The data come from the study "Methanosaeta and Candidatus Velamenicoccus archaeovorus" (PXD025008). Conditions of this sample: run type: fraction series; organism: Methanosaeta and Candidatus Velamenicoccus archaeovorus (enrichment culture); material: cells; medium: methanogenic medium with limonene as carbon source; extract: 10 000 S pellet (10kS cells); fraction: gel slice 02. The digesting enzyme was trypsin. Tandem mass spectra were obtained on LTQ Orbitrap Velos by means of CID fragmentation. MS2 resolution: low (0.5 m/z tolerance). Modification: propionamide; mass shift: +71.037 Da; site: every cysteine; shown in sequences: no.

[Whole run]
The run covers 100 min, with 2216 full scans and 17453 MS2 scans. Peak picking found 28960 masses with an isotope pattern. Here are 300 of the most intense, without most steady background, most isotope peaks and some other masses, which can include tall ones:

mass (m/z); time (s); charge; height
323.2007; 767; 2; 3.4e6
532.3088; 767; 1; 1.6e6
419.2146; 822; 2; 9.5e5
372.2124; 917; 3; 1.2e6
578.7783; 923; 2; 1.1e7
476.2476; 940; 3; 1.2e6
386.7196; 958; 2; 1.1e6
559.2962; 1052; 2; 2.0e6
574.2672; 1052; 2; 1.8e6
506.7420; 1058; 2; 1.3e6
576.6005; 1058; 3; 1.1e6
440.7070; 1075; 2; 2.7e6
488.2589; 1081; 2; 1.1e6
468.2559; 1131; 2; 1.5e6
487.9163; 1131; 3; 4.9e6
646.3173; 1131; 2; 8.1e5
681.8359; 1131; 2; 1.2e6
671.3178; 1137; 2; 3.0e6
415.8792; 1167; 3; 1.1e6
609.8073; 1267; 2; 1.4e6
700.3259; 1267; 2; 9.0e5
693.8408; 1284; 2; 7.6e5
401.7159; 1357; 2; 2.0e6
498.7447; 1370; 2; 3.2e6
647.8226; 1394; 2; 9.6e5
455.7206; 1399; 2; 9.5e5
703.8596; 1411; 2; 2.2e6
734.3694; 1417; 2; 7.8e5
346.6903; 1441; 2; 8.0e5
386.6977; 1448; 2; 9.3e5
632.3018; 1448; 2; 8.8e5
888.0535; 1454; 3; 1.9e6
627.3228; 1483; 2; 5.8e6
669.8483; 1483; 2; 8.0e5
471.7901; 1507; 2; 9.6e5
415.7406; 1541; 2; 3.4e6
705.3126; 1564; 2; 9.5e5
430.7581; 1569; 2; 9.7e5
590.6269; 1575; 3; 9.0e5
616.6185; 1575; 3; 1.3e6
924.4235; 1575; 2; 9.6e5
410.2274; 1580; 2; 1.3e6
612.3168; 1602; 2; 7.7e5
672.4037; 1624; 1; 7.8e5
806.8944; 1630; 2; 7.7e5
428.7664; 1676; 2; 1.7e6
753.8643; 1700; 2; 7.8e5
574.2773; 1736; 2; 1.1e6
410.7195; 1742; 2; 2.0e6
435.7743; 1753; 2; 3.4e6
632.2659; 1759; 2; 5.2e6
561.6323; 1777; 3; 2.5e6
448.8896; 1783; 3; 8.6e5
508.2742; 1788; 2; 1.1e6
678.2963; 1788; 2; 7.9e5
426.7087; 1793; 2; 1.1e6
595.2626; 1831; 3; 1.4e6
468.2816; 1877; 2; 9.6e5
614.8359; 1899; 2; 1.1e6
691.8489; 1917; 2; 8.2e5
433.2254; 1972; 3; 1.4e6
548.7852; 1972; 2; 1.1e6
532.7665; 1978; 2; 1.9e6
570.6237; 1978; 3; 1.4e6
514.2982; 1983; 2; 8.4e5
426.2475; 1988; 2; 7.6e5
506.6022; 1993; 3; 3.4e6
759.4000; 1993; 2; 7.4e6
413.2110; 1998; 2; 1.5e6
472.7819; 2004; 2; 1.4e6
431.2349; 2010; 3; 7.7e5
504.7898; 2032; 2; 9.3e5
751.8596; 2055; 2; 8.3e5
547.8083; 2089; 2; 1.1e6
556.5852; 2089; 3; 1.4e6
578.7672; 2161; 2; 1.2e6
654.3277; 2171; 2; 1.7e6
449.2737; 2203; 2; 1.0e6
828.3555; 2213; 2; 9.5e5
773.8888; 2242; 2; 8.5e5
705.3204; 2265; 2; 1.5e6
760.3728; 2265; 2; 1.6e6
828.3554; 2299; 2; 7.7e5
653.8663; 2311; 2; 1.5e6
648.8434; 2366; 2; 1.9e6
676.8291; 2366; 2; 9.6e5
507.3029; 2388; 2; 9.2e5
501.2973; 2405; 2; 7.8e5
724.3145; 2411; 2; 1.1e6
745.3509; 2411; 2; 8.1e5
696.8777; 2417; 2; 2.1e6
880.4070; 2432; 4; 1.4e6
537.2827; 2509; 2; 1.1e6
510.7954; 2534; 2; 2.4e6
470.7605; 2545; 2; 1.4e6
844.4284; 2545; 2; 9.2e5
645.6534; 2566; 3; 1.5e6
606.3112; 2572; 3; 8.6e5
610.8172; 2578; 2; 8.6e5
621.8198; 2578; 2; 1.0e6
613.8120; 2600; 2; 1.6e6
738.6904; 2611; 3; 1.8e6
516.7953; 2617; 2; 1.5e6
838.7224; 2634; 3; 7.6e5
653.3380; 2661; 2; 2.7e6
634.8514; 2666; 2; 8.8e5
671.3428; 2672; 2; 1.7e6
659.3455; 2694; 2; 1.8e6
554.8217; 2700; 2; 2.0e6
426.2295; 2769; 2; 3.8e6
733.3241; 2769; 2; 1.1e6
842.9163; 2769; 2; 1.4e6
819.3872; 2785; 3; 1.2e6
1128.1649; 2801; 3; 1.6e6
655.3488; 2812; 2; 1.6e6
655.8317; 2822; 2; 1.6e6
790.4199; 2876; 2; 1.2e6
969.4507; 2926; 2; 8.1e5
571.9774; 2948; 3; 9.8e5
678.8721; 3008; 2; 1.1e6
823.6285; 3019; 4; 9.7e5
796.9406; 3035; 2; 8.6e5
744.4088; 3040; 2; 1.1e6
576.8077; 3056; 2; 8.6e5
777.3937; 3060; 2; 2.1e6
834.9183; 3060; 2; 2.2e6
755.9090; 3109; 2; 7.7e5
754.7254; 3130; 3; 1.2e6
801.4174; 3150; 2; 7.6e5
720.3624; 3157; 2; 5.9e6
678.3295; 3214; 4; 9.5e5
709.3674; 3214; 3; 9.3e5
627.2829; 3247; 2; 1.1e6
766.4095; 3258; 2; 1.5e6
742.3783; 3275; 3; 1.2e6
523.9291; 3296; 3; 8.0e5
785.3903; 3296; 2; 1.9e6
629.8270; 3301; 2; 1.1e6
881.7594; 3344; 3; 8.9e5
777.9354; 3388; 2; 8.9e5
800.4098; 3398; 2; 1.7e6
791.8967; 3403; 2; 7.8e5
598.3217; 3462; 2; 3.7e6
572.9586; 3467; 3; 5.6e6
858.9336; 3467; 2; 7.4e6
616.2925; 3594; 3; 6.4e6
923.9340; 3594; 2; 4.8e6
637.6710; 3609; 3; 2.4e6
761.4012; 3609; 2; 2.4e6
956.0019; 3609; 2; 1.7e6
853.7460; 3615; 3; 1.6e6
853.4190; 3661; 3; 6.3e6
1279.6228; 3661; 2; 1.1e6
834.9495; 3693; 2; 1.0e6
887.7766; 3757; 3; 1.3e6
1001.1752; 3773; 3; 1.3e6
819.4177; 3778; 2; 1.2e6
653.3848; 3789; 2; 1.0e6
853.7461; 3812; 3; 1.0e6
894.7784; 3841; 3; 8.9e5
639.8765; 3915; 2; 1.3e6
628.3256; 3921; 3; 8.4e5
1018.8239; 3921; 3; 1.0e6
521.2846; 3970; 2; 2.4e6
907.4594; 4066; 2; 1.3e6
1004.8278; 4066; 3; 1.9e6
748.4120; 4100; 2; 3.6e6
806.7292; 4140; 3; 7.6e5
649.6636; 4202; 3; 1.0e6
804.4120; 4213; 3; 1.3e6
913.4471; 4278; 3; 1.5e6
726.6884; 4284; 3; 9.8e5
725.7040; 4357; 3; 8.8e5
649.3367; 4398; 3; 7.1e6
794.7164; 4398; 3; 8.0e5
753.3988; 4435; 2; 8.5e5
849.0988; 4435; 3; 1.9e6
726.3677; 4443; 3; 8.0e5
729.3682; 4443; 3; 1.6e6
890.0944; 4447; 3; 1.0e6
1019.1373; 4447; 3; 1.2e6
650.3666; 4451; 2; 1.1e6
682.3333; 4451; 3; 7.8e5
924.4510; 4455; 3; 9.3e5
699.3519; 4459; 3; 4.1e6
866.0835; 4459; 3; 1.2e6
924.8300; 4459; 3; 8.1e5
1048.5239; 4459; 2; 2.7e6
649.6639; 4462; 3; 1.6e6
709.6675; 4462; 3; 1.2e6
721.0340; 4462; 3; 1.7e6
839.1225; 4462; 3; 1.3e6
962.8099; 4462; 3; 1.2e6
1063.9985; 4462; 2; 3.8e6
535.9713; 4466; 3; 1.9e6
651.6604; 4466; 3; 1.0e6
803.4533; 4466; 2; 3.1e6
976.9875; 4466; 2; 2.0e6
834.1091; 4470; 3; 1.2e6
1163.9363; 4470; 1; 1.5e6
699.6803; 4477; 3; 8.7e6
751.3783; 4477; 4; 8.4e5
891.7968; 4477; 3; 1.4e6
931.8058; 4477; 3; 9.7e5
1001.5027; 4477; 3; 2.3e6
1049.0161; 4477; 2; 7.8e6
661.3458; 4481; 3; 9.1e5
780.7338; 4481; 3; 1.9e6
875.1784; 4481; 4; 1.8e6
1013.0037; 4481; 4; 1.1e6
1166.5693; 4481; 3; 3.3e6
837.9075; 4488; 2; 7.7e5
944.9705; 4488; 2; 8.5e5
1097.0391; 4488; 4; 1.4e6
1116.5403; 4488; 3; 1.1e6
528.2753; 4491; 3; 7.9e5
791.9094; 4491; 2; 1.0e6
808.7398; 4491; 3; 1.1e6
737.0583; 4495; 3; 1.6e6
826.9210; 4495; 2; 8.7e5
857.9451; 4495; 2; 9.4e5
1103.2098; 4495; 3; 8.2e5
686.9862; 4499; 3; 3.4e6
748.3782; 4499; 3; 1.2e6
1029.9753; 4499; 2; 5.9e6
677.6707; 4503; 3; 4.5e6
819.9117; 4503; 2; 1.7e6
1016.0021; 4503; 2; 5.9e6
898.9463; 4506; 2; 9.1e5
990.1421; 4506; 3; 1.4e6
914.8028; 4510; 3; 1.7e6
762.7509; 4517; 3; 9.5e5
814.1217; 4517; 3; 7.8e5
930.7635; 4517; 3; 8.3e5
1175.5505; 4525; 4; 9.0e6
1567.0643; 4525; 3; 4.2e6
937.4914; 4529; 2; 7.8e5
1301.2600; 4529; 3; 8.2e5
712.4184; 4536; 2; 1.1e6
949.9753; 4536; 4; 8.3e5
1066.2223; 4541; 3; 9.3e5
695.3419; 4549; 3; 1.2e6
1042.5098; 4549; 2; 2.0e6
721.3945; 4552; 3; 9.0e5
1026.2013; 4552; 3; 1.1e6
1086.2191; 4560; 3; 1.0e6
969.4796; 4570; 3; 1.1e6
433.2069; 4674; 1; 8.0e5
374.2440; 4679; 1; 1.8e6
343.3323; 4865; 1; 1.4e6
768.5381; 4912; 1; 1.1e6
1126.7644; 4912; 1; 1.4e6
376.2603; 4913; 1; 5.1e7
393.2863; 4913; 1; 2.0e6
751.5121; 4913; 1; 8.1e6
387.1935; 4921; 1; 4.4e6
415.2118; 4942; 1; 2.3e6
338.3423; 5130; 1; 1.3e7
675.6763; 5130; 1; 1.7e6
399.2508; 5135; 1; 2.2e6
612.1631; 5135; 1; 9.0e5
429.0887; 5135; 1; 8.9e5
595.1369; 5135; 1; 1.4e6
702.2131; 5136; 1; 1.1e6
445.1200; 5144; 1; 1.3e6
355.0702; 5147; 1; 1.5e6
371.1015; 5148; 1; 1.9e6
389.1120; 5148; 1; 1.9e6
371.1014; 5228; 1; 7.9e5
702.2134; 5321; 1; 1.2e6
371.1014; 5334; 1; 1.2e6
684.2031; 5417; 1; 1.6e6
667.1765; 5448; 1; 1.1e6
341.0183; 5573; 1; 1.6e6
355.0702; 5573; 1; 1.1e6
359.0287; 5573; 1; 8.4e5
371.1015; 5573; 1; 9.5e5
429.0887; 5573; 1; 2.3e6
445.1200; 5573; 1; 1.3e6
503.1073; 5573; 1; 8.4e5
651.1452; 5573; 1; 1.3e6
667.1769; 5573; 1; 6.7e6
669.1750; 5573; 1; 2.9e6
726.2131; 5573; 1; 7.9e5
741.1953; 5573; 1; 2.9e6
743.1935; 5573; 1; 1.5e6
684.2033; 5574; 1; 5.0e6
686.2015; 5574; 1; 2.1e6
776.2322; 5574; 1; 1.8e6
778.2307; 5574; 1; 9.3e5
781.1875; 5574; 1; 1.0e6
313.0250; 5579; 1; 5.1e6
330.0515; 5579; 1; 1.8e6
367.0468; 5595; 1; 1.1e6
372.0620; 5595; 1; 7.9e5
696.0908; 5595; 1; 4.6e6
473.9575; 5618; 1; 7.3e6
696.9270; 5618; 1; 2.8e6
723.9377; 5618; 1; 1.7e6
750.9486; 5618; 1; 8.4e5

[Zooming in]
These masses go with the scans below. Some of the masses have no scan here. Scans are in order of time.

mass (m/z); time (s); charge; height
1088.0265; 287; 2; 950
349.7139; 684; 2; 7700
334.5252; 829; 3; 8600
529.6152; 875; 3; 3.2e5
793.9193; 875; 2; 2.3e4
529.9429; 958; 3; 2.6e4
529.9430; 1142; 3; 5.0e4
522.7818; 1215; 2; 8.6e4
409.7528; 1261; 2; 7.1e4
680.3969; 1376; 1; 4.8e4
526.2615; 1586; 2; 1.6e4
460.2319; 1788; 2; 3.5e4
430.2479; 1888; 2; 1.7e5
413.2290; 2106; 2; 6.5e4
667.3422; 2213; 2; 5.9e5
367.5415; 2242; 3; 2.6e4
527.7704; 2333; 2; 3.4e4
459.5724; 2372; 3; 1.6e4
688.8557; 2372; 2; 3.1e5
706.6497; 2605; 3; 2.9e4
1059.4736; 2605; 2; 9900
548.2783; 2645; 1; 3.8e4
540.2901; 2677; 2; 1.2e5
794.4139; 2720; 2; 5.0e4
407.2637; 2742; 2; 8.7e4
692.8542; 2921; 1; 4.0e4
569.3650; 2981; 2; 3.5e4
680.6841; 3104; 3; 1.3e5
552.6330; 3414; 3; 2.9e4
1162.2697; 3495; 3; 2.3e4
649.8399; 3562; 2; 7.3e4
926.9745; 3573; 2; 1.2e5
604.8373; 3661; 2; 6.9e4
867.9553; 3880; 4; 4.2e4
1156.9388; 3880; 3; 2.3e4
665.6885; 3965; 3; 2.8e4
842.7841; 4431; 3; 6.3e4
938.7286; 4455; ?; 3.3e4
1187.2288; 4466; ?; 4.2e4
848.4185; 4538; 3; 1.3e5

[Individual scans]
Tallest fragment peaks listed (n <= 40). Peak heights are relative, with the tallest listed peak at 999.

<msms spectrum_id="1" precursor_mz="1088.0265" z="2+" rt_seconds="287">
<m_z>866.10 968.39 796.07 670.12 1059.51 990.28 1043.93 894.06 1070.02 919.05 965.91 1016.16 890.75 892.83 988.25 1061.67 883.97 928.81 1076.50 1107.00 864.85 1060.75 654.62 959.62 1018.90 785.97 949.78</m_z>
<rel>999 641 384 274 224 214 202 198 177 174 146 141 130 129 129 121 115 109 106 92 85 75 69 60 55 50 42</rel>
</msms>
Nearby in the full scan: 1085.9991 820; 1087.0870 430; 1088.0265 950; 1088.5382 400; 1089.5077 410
Annotated peaks: none made
Peptide matches: no reliable match

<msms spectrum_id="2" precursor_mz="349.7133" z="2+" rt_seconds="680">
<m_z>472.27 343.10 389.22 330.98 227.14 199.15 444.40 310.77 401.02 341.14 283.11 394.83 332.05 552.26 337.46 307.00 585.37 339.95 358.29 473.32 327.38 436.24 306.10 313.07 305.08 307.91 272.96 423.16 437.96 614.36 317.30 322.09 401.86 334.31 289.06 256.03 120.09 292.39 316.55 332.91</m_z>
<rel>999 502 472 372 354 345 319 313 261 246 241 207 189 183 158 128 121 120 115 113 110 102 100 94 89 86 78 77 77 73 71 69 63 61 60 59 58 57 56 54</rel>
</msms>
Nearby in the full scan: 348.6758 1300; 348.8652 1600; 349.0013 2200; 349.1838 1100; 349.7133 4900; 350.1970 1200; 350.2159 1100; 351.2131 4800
Annotated peaks: 199.15 a2; 227.14 b2; 313.07 a3; 358.29 y4; 472.27 y5; 473.32 y5 iso1; 552.26 b6; 585.37 y6
Peptide matches:
- IINPGGK (0.95)

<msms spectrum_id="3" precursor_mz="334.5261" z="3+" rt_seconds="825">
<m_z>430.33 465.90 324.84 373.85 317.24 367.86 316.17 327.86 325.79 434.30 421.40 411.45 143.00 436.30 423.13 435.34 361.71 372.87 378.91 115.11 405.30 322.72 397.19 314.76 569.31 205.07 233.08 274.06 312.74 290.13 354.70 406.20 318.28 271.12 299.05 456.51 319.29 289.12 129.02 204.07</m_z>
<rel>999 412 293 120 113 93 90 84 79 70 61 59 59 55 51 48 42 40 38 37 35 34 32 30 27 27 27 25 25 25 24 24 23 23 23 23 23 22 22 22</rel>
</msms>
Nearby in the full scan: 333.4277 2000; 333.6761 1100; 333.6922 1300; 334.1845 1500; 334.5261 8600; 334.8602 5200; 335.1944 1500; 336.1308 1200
Annotated peaks: 143.00 b2; 317.24 y3; 372.87 y7(2+); 430.33 y8(2+); 465.90 y9(2+)
Peptide matches:
- AADKLEGAVK (0.85)

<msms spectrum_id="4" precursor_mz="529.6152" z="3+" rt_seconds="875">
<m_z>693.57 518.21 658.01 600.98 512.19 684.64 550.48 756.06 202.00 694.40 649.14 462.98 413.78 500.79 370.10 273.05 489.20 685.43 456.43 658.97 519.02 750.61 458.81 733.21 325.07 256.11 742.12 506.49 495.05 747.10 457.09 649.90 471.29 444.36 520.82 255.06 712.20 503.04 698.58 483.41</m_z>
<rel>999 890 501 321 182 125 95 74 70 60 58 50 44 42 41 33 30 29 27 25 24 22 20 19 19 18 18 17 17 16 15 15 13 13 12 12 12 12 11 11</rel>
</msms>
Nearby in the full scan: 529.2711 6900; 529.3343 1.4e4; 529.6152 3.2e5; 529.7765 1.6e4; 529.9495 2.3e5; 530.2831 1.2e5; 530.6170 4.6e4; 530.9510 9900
Annotated peaks: 202.00 b2; 273.05 b3; 370.10 b4-NH3; 413.78 y7(2+); 456.43 y4; 500.79 y13(3+); 550.48 y9(2+); 600.98 y10(2+); 658.01 y11(2+); 684.64 y12-H2O(2+) or y12-NH3(2+); 693.57 y12(2+); 750.61 y13(2+)
Peptide matches:
- SNANTCVNQKPIVK (0.99)

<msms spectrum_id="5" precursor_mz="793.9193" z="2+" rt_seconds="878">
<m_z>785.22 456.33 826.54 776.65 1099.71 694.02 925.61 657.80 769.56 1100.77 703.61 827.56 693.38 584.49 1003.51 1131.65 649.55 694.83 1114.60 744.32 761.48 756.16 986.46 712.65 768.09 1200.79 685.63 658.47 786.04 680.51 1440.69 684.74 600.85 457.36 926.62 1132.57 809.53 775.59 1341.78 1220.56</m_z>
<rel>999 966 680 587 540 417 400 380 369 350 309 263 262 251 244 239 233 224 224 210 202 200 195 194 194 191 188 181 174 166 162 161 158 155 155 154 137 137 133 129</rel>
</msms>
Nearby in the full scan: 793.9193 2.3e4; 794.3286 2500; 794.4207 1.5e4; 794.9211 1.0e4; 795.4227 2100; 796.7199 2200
The same neutral mass as scan 4, in a different charge state and at about the same time. Recurring here: scan 4's y4, y10(2+), y11(2+) and y12(2+).
Annotated peaks: 456.33 y4; 457.36 y4 iso1; 584.49 y5; 600.85 y10(2+); 657.80 y11(2+); 693.38 y12(2+); 712.65 y6; 744.32 b7-NH3; 761.48 b7; 785.22 precursor-H2O(2+); 809.53 y7-NH3; 826.54 y7; 827.56 y7 iso1; 925.61 y8; 926.62 y8 iso1; 986.46 b9-NH3; 1003.51 b9; 1099.71 y9; 1100.77 y9 iso1; 1114.60 b10-NH3; 1131.65 b10; 1132.57 b10 iso1; 1200.79 y10; 1341.78 b12; 1440.69 b13
Peptide matches:
- SNANTCVNQKPIVK (0.99)

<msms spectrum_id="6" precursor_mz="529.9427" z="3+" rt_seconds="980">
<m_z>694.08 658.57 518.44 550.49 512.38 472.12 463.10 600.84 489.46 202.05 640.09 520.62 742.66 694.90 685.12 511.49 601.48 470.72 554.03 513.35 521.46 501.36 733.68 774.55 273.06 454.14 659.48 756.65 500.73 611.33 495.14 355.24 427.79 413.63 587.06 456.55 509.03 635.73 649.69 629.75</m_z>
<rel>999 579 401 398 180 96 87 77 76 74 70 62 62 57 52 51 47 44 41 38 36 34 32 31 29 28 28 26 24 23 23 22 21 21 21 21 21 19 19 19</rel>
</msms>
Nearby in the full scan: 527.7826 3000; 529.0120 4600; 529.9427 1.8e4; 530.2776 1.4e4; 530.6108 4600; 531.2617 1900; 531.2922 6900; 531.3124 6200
Relative to scan 4, the neutral mass is about 0.98 Da heavier. Recurring here: that scan's b2, b3, y9(2+) and y10(2+).
Annotated peaks: 202.05 b2; 273.06 b3; 463.10 y12(3+) or y8(2+); 472.12 b5-NH3; 550.49 y9(2+); 600.84 y10(2+); 658.57 y11(2+); 694.08 y12(2+)
Peptide matches:
- SNAN[Deamidated]TCVNQKPIVK (0.95)

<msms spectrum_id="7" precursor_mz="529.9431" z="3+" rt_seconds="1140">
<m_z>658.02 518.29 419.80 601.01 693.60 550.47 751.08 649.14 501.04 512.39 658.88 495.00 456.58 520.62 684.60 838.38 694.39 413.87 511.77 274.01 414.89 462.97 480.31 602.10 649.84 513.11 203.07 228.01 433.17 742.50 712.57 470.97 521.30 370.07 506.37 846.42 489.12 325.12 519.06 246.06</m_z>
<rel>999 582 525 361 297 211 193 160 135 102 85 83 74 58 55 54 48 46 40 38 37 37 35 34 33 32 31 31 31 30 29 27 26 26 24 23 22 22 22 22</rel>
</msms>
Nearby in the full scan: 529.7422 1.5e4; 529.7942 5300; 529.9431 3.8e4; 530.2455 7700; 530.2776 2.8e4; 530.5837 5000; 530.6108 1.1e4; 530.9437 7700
Same precursor as scan 6, but 3 min later. A modification may sit on another residue here, which would move the fragments between the two sites. The peaks in common include scan 6's y9(2+), y10(2+) and y12(2+).
Annotated peaks: 203.07 b2; 274.01 b3; 370.07 b4-H2O; 413.87 y7(2+); 489.12 b5; 495.00 y13-H2O(3+); 501.04 y13(3+); 550.47 y9(2+); 601.01 y10(2+); 649.14 y11-H2O(2+); 658.02 y11(2+); 693.60 y12(2+); 751.08 y13(2+)
Peptide matches:
- SN[Deamidated]ANTCVNQKPIVK (0.95)

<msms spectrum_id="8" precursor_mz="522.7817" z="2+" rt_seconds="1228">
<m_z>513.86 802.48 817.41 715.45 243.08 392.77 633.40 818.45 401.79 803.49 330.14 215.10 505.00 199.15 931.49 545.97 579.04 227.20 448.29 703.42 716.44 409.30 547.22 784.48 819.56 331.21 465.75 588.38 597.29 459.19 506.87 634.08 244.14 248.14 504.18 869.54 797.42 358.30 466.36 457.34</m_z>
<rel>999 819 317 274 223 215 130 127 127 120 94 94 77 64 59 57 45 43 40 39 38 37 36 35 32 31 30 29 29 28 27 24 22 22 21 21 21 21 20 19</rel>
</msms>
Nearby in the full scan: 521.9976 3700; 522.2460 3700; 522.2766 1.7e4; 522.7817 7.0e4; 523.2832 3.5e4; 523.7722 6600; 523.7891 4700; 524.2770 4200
Annotated peaks: 215.10 a2; 243.08 b2; 248.14 y2; 330.14 b3; 358.30 y7(2+); 392.77 y8-H2O(2+); 401.79 y8(2+); 409.30 b4-H2O; 448.29 y4; 466.36 y9(2+); 513.86 precursor-H2O(2+); 597.29 b6; 715.45 y7; 716.44 y7 iso1; 784.48 y8-H2O; 797.42 b8; 802.48 y8; 803.49 y8 iso1; 931.49 y9
Peptide matches:
- IESPAVAETK (0.99)

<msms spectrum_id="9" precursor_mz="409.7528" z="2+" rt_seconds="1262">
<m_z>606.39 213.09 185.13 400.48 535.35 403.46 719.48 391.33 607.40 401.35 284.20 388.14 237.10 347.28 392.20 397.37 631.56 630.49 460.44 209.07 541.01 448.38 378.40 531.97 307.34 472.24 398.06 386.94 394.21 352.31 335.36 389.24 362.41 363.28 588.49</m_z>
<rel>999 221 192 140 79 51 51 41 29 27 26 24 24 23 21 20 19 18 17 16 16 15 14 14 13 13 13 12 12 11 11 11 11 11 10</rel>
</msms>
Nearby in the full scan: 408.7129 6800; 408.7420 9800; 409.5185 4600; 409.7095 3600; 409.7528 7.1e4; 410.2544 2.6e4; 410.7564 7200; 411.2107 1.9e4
Annotated peaks: 185.13 a2; 213.09 b2; 284.20 b3; 400.48 precursor-H2O(2+); 535.35 y5; 606.39 y6; 607.40 y6 iso1; 719.48 y7
Peptide matches:
- VLASLSTK (0.99)

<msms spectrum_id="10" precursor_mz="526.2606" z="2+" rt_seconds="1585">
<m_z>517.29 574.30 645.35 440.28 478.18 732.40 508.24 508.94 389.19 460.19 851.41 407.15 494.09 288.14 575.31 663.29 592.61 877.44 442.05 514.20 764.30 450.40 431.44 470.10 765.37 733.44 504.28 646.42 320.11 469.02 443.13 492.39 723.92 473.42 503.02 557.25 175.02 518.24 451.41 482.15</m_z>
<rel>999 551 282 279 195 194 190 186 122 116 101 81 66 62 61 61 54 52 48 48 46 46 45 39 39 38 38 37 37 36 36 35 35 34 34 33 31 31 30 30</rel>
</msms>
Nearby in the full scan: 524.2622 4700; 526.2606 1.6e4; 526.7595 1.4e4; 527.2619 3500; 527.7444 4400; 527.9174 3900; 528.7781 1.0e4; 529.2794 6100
Annotated peaks: 175.02 y1; 288.14 y2; 320.11 b3; 389.19 y3; 407.15 b4; 440.28 y8(2+); 460.19 b5-H2O; 478.18 b5; 557.25 y5-NH3; 574.30 y5; 575.31 y5 iso1; 645.35 y6; 646.42 y6 iso1; 663.29 b7; 732.40 y7; 733.44 y7 iso1; 764.30 b8; 877.44 b9
Peptide matches:
- GDFSAGQTLR (0.99)

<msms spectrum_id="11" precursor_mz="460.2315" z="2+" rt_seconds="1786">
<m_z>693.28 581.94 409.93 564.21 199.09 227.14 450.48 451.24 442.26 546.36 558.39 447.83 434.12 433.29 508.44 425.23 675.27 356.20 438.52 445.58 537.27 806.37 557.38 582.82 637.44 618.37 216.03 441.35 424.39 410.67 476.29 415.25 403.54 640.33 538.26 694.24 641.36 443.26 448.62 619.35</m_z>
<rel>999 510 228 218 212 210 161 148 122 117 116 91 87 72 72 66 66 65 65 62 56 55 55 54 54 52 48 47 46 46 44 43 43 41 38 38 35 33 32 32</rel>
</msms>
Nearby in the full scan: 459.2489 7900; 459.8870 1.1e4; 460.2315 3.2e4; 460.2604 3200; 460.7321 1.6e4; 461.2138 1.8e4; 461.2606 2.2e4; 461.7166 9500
Annotated peaks: 199.09 a2; 227.14 b2; 356.20 b3; 415.25 y3-H2O; 433.29 y3; 564.21 y4; 675.27 y5-H2O; 693.28 y5; 694.24 y5 iso1; 806.37 y6
Peptide matches:
- LLEMEER (0.99)

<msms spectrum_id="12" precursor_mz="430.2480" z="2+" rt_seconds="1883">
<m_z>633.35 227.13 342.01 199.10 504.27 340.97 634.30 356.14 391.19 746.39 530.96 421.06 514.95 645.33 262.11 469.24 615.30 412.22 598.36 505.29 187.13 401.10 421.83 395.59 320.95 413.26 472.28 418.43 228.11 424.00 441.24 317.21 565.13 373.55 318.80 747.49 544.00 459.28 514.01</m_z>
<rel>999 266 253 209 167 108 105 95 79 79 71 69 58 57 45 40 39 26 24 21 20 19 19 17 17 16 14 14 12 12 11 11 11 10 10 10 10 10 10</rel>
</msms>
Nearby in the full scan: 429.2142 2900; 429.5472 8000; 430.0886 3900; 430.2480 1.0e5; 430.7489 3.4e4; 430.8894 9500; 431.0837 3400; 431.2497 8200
Annotated peaks: 199.10 a2; 227.13 b2; 262.11 y2; 356.14 b3; 391.19 y3; 469.24 b4; 504.27 y4; 505.29 y4 iso1; 598.36 b5; 615.30 y5-H2O; 633.35 y5; 634.30 y5 iso1; 746.39 y6; 747.49 y6 iso1
Peptide matches:
- ILELESR (0.98)

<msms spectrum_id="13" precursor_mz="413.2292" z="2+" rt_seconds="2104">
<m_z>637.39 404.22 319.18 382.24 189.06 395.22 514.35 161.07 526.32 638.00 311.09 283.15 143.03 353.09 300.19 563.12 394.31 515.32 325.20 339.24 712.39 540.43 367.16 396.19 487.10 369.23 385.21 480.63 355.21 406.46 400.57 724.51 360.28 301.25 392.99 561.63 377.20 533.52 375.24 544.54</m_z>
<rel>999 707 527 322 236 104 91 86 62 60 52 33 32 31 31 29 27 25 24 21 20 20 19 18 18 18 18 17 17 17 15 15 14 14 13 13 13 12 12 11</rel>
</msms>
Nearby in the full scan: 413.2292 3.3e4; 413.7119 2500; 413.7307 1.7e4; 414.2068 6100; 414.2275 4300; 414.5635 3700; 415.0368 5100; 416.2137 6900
Annotated peaks: 161.07 a2; 189.06 b2; 319.18 y5(2+); 404.22 precursor-H2O(2+); 637.39 y5
Peptide matches:
- TSPFFVK (0.55)

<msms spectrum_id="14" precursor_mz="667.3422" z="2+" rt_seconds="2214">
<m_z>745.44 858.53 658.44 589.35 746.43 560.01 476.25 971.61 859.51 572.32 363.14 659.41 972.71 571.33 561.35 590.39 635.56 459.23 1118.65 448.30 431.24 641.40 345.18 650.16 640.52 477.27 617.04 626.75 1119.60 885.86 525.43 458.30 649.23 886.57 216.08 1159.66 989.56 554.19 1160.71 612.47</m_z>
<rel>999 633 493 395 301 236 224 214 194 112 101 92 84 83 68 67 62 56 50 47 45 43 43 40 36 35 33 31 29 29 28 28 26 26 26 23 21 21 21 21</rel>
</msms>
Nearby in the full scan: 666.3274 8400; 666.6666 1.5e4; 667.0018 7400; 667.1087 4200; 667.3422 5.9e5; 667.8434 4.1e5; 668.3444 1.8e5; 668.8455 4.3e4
Annotated peaks: none made
Peptide matches: unassigned

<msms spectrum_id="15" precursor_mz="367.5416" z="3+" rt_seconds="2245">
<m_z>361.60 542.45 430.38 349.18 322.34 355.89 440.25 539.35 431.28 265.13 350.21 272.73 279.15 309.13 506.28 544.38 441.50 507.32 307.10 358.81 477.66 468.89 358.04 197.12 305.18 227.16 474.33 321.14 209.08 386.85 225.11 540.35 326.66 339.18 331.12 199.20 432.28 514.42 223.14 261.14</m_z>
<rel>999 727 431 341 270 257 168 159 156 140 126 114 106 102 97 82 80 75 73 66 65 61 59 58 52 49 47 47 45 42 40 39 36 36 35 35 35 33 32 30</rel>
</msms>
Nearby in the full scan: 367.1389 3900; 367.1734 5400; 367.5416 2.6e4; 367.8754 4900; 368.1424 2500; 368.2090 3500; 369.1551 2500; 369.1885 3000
Annotated peaks: 272.73 y4(2+); 279.15 b5(2+); 322.34 y5(2+); 361.60 precursor-H2O(3+); 386.85 y6(2+); 430.38 y7(2+); 440.25 b4-H2O; 539.35 b5-H2O; 540.35 b5-H2O iso1; 544.38 y4
Peptide matches:
- QLSEVLFHK (0.99)

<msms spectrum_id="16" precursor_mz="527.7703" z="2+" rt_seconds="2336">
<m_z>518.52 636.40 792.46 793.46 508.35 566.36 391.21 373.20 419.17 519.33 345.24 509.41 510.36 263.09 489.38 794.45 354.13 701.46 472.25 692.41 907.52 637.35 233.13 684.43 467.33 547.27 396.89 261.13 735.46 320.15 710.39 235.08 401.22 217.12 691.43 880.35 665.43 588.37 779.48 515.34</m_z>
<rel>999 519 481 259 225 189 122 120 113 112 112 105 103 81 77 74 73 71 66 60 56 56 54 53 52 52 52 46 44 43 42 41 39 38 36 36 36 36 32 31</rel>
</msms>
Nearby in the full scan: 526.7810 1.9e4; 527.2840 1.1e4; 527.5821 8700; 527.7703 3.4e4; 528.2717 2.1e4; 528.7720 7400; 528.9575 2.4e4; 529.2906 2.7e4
Annotated peaks: 235.08 a2; 263.09 b2; 320.15 b3; 345.24 y3; 391.21 a4; 396.89 y7(2+); 401.22 b4-H2O; 419.17 b4; 508.35 y4; 518.52 precursor-H2O(2+); 547.27 b5; 636.40 y5; 637.35 y5 iso1; 692.41 b6-H2O; 710.39 b6; 735.46 y6; 792.46 y7; 793.46 y7 iso1; 880.35 b8; 907.52 y8
Peptide matches:
- FDGVQYGLR (0.99)

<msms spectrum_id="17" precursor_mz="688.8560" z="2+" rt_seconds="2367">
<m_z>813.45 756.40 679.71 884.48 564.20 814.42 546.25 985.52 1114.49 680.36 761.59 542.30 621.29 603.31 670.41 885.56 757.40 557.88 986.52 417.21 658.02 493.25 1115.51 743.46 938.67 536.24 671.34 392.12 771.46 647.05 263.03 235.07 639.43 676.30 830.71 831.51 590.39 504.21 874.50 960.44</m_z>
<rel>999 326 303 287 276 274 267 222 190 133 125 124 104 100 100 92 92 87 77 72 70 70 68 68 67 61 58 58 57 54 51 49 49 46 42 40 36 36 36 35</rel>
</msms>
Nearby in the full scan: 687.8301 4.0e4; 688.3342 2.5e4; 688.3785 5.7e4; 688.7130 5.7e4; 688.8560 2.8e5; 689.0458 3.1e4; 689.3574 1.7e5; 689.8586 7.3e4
Annotated peaks: 235.07 a2; 263.03 b2; 392.12 b3; 417.21 y3; 493.25 b4; 536.24 a5; 546.25 y4 or b5-H2O; 557.88 y10(2+); 564.20 b5; 603.31 b6-H2O; 621.29 b6; 639.43 y11(2+); 679.71 precursor-H2O(2+); 756.40 y6; 757.40 y6 iso1; 813.45 y7; 814.42 y7 iso1; 884.48 y8; 885.56 y8 iso1; 960.44 b9; 985.52 y9; 986.52 y9 iso1; 1114.49 y10; 1115.51 y10 iso1
Peptide matches:
- VYETAGPIEIER (0.99)

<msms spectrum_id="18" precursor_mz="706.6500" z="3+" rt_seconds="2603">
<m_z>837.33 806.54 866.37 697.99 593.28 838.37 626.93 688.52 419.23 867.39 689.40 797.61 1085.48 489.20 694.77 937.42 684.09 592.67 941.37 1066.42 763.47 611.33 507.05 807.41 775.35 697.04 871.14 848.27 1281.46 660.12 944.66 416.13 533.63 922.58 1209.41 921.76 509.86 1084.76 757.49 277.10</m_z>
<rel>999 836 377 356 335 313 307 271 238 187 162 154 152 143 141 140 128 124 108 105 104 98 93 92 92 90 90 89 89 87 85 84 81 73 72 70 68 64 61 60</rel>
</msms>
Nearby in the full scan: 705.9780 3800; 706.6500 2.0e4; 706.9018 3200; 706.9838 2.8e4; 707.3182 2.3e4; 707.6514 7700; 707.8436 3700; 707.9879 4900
Annotated peaks: 419.23 y7(2+); 489.20 b4-H2O; 507.05 b4; 533.63 b9(2+); 593.28 y5; 626.93 y11(2+); 763.47 b13(2+); 806.54 y14(2+); 837.33 y7; 838.37 y7 iso1; 848.27 b7-H2O; 866.37 b7; 867.39 b7 iso1; 871.14 y15(2+); 921.76 b16(2+); 937.42 b8; 944.66 y16(2+); 1066.42 b9; 1281.46 b11
Peptide matches:
- ETFEPYVAESQPM[Oxidation]PGYEK (0.99)

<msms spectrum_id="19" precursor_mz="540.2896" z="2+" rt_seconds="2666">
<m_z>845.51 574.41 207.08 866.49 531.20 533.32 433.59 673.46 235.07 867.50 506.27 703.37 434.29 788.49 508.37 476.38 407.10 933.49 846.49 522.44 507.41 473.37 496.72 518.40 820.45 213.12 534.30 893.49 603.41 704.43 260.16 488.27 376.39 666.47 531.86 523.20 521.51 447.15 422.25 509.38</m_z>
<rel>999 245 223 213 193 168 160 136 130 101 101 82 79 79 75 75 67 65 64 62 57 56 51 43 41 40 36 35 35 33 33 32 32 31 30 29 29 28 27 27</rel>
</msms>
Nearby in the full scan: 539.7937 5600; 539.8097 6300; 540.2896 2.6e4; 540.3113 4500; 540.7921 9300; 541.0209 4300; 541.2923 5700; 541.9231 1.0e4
Annotated peaks: 207.08 a2; 235.07 b2; 260.16 y2; 407.10 b4; 473.37 y4; 488.27 b5-H2O; 506.27 b5; 531.20 precursor-H2O(2+); 574.41 y5; 673.46 y6; 703.37 b7-H2O; 788.49 y7; 820.45 b8; 845.51 y8; 846.49 y8 iso1; 933.49 b9
Peptide matches:
- SFGDVTNVIK (0.99)

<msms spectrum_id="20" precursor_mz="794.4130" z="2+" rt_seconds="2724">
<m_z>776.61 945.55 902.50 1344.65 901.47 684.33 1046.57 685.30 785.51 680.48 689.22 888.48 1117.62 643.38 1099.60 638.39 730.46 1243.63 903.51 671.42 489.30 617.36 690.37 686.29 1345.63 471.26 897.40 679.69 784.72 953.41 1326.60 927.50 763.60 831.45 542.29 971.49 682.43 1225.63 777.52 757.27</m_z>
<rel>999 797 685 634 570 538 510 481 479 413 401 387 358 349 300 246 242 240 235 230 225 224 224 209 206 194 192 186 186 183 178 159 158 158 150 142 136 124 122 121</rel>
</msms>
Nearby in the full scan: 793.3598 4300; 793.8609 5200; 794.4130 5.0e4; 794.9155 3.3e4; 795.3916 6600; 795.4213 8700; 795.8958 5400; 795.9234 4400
Annotated peaks: 471.26 b4; 489.30 y5; 542.29 b5; 617.36 y6; 643.38 b6; 671.42 y14-H2O(2+); 680.48 y14(2+); 682.43 b7-H2O; 730.46 y7; 757.27 b8; 785.51 precursor-H2O(2+); 831.45 y8; 888.48 y9; 927.50 y10-H2O; 945.55 y10; 971.49 b10; 1046.57 y11; 1099.60 b11; 1117.62 y12; 1225.63 b13-H2O; 1243.63 b13; 1326.60 b14-H2O; 1344.65 b14; 1345.63 b14 iso1
Peptide matches:
- DILEATGGTLQSGTPK (0.99)

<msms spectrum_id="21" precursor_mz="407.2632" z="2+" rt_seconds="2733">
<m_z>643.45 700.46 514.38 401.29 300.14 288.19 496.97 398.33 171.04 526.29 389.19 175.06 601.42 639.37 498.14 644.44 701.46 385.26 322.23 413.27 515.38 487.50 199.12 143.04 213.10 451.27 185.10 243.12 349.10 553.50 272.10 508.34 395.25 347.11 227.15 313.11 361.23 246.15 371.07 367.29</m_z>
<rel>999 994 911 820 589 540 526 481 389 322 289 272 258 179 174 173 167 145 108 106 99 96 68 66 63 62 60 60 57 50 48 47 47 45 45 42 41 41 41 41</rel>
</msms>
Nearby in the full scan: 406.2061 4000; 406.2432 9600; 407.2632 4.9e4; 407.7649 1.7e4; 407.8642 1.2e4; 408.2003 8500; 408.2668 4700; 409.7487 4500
Annotated peaks: 143.04 a2; 171.04 b2; 175.06 y1; 272.10 a3; 288.19 y2; 300.14 b3; 322.23 y5(2+); 385.26 a4; 395.25 b4-H2O; 398.33 precursor-H2O(2+); 401.29 y3; 413.27 b4; 508.34 b5-H2O; 514.38 y4; 515.38 y4 iso1; 526.29 b5; 639.37 b6; 643.45 y5; 644.44 y5 iso1; 700.46 y6; 701.46 y6 iso1
Peptide matches:
- LGELLLR (0.90)
- IGEIILR (0.05)
The sequence fits with Ile and with Leu.

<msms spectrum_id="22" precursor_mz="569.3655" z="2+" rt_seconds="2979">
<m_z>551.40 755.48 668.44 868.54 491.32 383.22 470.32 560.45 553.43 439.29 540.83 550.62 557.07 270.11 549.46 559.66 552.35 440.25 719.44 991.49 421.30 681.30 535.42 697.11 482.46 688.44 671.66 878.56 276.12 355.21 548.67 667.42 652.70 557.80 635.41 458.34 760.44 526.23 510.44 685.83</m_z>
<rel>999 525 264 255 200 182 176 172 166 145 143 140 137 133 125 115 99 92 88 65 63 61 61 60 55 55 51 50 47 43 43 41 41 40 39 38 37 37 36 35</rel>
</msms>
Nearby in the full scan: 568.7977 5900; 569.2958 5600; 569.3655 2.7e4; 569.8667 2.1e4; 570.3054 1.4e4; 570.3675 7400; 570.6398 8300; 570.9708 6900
Annotated peaks: 270.11 b3; 383.22 b4; 470.32 y4 or b5; 491.32 y9(2+); 540.83 y10(2+); 560.45 precursor-H2O(2+); 668.44 y6; 755.48 y7; 868.54 y8; 878.56 b9; 991.49 b10
Peptide matches:
- GVIISTPPILK (0.99)

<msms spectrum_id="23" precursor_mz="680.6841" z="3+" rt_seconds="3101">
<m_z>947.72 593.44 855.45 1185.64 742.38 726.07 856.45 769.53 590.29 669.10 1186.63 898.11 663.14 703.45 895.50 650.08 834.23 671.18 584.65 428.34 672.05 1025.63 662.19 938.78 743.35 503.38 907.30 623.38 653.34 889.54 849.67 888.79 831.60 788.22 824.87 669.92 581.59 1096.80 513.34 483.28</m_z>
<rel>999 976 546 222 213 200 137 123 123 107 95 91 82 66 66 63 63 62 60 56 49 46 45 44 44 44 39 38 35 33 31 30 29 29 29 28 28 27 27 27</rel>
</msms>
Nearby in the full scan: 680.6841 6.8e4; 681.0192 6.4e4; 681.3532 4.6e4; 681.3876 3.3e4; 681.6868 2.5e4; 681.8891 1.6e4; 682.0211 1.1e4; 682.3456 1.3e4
Annotated peaks: 428.34 b8(2+); 503.38 y4; 590.29 y5; 593.44 y10(2+); 650.08 y11(2+); 653.34 b6-H2O; 669.10 b12(2+); 671.18 b6; 703.45 y6; 726.07 b13(2+); 742.38 b7; 743.35 b7 iso1; 769.53 b14(2+); 824.87 b15-H2O(2+); 831.60 y7; 855.45 b8; 856.45 b8 iso1; 895.50 y16(2+); 898.11 b16(2+); 947.72 b17(2+); 1185.64 y10; 1186.63 y10 iso1
Peptide matches:
- HLGDFTAIPEQQISEQVK (0.99)

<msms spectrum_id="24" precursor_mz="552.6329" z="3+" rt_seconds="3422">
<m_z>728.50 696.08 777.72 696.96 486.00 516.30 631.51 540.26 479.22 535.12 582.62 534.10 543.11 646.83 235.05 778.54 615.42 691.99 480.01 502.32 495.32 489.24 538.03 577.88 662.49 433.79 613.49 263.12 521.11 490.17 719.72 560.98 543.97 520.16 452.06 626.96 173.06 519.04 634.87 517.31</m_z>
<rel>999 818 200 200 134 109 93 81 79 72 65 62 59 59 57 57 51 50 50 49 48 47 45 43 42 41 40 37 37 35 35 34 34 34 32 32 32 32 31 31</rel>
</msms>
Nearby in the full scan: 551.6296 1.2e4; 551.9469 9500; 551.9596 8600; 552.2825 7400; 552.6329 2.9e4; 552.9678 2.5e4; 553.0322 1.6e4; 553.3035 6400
Annotated peaks: 173.06 a2; 433.79 y9(2+); 486.00 y14(3+); 502.32 y5; 577.88 b11(2+); 613.49 b12(2+); 615.42 y6; 646.83 y13(2+); 728.50 y14(2+)
Peptide matches:
- SIYEALIHGGIANAAR (0.99)

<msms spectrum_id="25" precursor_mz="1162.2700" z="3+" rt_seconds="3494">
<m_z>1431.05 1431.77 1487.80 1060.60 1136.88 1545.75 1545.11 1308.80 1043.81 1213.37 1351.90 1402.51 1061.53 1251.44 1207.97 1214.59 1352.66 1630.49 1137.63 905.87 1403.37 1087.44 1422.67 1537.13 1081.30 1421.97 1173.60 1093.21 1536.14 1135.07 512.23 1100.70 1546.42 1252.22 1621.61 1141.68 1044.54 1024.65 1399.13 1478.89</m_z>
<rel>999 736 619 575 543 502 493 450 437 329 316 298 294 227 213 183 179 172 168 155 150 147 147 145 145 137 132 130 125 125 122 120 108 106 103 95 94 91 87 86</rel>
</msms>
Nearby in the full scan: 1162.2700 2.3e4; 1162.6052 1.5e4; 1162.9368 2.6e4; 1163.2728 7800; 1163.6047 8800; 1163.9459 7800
Annotated peaks: 512.23 b5; 905.87 y19(2+); 1043.81 y21(2+); 1060.60 y12; 1061.53 y12 iso1; 1093.21 y22(2+); 1136.88 y23(2+); 1173.60 y13; 1207.97 y25(2+); 1213.37 b24(2+); 1251.44 y26(2+); 1351.90 y28(2+); 1402.51 y29(2+); 1431.05 y30(2+); 1545.11 y32(2+)
Peptide matches:
- IIGIDLGTSNSAASVM[Oxidation]EGNRPVIIPSAEGTTVGGGK (0.90)

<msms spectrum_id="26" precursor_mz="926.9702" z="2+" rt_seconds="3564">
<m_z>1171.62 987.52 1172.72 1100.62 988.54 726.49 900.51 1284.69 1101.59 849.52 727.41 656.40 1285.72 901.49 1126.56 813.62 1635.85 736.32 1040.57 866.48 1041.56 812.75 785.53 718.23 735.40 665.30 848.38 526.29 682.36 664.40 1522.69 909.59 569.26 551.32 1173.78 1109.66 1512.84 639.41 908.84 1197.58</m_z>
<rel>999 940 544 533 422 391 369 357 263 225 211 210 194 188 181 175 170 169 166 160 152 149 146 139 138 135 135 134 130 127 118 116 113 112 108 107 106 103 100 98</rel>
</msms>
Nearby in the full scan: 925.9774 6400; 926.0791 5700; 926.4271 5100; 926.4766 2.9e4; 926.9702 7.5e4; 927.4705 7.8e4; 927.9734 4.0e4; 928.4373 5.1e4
Annotated peaks: 569.26 b5; 639.41 y6-NH3; 656.40 y6; 664.40 b6-H2O; 665.30 b6-NH3; 682.36 b6; 735.40 b7-H2O; 736.32 b7-NH3; 785.53 y7; 848.38 b8-H2O; 849.52 b8-NH3; 866.48 b8; 900.51 y8; 901.49 y8 iso1; 987.52 y9; 988.54 y9 iso1; 1040.57 a10; 1100.62 y10; 1101.59 y10 iso1; 1171.62 y11; 1172.72 y11 iso1; 1197.58 b11; 1284.69 y12; 1285.72 y12 iso1; 1522.69 b14; 1635.85 b15
Peptide matches:
- SYGNFIALSDEPEVIAK (0.99)

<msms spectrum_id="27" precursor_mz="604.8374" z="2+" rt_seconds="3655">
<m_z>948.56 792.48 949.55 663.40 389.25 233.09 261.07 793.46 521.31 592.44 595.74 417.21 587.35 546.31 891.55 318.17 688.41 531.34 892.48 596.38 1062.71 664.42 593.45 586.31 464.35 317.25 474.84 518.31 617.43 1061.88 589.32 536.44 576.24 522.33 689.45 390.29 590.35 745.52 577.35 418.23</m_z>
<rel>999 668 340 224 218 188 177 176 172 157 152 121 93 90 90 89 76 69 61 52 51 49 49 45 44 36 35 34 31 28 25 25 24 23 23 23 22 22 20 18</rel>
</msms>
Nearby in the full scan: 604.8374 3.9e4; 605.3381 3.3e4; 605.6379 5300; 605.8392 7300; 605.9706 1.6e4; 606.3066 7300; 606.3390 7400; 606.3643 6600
Annotated peaks: 233.09 a2; 261.07 b2; 317.25 y3; 318.17 b3; 389.25 a4; 417.21 b4; 418.23 b4 iso1; 464.35 y4; 474.84 y10(2+); 518.31 a5; 521.31 y5; 522.33 y5 iso1; 531.34 y11(2+); 546.31 b5; 589.32 a6; 592.44 y6; 593.45 y6 iso1; 595.74 precursor-H2O(2+); 617.43 b6; 663.40 y7; 664.42 y7 iso1; 688.41 b7; 689.45 b7 iso1; 745.52 b8; 792.48 y8; 793.46 y8 iso1; 891.55 y9; 892.48 b9; 948.56 y10; 1062.71 b11
Peptide matches:
- FLGVEAAGFGLK (0.99)

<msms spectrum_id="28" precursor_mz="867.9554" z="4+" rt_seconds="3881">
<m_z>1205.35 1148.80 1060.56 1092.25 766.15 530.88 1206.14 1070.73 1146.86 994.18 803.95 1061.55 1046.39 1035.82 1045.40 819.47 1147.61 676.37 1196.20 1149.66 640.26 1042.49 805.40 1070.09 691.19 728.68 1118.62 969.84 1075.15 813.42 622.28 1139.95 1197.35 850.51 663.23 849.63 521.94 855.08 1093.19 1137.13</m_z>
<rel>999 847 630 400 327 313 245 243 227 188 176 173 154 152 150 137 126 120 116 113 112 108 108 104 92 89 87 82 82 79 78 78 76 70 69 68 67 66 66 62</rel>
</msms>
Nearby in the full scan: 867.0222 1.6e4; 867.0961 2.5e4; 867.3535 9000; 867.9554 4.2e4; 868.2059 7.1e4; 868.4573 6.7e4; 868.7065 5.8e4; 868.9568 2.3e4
Compared with scan 25, the neutral mass is about 16.00 Da lighter. The peaks in common include scan 25's y12. Moved by the same mass, divided by the ion's charge: that scan's b24(2+) to 1205.35, y21(2+) to 1035.82.
Annotated peaks: 530.88 y12(2+); 676.37 y8; 766.15 b16(2+); 805.40 y9; 969.84 y20(2+); 994.18 b20(2+); 1035.82 y21(2+); 1042.49 b21(2+) or y12-H2O; 1060.56 y12; 1061.55 y12 iso1; 1092.25 b22(2+); 1148.80 b23(2+); 1196.20 b24-H2O(2+); 1205.35 b24(2+)
Peptide matches:
- IIGIDLGTSNSAASVMEGNRPVIIPSAEGTTVGGGK (0.90)

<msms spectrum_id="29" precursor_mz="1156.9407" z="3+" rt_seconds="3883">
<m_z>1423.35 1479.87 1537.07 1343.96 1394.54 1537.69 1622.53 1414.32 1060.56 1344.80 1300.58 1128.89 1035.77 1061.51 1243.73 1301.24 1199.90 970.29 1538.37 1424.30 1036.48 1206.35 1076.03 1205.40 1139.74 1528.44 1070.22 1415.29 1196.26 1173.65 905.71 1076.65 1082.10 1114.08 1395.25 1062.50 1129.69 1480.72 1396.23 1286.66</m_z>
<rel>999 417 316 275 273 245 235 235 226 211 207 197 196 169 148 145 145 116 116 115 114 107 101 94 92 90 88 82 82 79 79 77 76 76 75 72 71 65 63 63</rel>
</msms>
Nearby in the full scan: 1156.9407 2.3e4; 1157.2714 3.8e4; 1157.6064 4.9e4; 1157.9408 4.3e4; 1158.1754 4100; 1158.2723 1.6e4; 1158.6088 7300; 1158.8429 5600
The same neutral mass as scan 28, in a different charge state and at about the same time. Recurring here: scan 28's b24(2+), y12, y20(2+) and y21(2+).
Annotated peaks: 905.71 y19(2+); 970.29 y20(2+); 1035.77 y21(2+); 1060.56 y12; 1061.51 y12 iso1; 1128.89 y23(2+); 1139.74 b23-H2O(2+); 1173.65 y13; 1196.26 b24-H2O(2+); 1199.90 y25(2+); 1205.40 b24(2+); 1286.66 y14; 1300.58 b14; 1343.96 y28(2+); 1394.54 y29(2+); 1537.07 y32(2+)
Peptide matches:
- IIGIDLGTSNSAASVMEGNRPVIIPSAEGTTVGGGK (0.90)

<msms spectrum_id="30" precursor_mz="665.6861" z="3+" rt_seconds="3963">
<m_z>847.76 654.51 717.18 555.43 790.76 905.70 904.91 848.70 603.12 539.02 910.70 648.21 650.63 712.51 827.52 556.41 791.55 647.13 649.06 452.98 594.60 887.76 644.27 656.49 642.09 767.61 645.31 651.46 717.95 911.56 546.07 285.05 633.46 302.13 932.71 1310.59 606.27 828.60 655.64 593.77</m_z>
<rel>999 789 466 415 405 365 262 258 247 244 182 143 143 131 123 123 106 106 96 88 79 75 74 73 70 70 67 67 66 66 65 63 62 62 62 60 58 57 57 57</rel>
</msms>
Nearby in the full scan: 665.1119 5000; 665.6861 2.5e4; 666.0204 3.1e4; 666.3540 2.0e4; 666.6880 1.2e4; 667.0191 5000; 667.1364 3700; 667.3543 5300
Annotated peaks: 302.13 b2; 452.98 y8(2+); 539.02 y10(2+); 555.43 y5; 556.41 y5 iso1; 603.12 y11(2+); 650.63 y6-H2O or y12-H2O(2+); 717.18 y13(2+); 767.61 y7; 790.76 y14(2+); 847.76 y15(2+); 887.76 y8-NH3; 904.91 y8 or y16(2+)
Peptide matches:
- WDNFDLQTAHVIPALVR (0.99)

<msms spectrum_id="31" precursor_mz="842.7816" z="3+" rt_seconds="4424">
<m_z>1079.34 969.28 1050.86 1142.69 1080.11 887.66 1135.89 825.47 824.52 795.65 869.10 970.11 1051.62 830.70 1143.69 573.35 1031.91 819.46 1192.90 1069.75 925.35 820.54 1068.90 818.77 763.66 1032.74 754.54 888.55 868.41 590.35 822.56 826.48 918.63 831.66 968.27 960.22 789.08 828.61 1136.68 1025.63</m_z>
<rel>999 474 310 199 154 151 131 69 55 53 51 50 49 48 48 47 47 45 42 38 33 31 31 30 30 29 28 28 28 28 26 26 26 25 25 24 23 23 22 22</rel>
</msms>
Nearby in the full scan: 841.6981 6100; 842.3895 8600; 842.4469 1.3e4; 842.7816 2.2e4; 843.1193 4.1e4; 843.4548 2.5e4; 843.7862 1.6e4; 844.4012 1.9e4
Annotated peaks: 590.35 b6; 763.66 y14(2+); 887.66 y16(2+); 969.28 y17(2+); 1050.86 y18(2+); 1079.34 y19(2+); 1135.89 y20(2+)
Peptide matches:
- AANLGYYTFLETEVLGRPGLVSR (0.90)

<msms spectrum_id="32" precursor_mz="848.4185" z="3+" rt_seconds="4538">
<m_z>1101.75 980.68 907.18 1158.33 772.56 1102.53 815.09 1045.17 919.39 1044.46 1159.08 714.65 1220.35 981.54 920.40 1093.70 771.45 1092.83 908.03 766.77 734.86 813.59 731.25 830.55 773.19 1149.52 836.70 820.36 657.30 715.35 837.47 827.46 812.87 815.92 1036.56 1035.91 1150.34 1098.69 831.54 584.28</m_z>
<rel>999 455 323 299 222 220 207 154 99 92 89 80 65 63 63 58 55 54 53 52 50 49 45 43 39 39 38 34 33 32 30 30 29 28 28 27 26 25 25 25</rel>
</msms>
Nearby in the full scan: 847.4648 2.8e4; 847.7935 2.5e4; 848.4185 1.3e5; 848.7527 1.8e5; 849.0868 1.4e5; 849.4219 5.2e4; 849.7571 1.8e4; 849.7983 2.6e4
Annotated peaks: 584.28 b5; 657.30 y11(2+); 731.25 b6; 771.45 y13(2+); 772.56 y20(3+); 815.09 y14(2+); 820.36 y6; 827.46 b7-NH3; 907.18 y16(2+); 919.39 y7; 920.40 y7 iso1; 980.68 y17(2+); 1044.46 y18(2+); 1101.75 y19(2+); 1158.33 y20(2+)
Peptide matches:
- DLINQFIASLDAHSVVDEDWQK (0.99)

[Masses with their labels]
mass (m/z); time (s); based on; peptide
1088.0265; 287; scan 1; unknown
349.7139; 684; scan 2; IINPGGK
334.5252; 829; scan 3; AADKLEGAVK
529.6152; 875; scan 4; SNANTCVNQKPIVK
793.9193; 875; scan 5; SNANTCVNQKPIVK
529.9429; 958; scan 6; SNAN[Deamidated]TCVNQKPIVK
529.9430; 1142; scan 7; SN[Deamidated]ANTCVNQKPIVK
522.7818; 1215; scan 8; IESPAVAETK
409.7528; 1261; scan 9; VLASLSTK
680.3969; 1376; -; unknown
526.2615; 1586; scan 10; GDFSAGQTLR
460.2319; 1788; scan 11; LLEMEER
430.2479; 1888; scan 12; ILELESR
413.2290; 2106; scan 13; TSPFFVK (uncertain)
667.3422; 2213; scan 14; unknown
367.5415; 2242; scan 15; QLSEVLFHK
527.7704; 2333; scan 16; FDGVQYGLR
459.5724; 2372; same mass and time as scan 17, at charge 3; VYETAGPIEIER
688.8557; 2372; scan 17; VYETAGPIEIER
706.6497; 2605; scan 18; ETFEPYVAESQPM[Oxidation]PGYEK
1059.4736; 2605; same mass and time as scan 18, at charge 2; ETFEPYVAESQPM[Oxidation]PGYEK
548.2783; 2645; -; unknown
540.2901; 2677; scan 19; SFGDVTNVIK
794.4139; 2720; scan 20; DILEATGGTLQSGTPK
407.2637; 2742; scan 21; LGELLLR
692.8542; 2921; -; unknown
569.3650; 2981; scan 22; GVIISTPPILK
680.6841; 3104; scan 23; HLGDFTAIPEQQISEQVK
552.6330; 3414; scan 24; SIYEALIHGGIANAAR
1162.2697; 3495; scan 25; IIGIDLGTSNSAASVM[Oxidation]EGNRPVIIPSAEGTTVGGGK
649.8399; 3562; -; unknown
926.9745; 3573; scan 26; SYGNFIALSDEPEVIAK
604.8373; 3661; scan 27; FLGVEAAGFGLK
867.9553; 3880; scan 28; IIGIDLGTSNSAASVMEGNRPVIIPSAEGTTVGGGK
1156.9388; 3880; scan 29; IIGIDLGTSNSAASVMEGNRPVIIPSAEGTTVGGGK
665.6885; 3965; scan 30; WDNFDLQTAHVIPALVR
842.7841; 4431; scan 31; AANLGYYTFLETEVLGRPGLVSR
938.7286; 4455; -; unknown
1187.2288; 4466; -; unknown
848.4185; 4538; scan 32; DLINQFIASLDAHSVVDEDWQK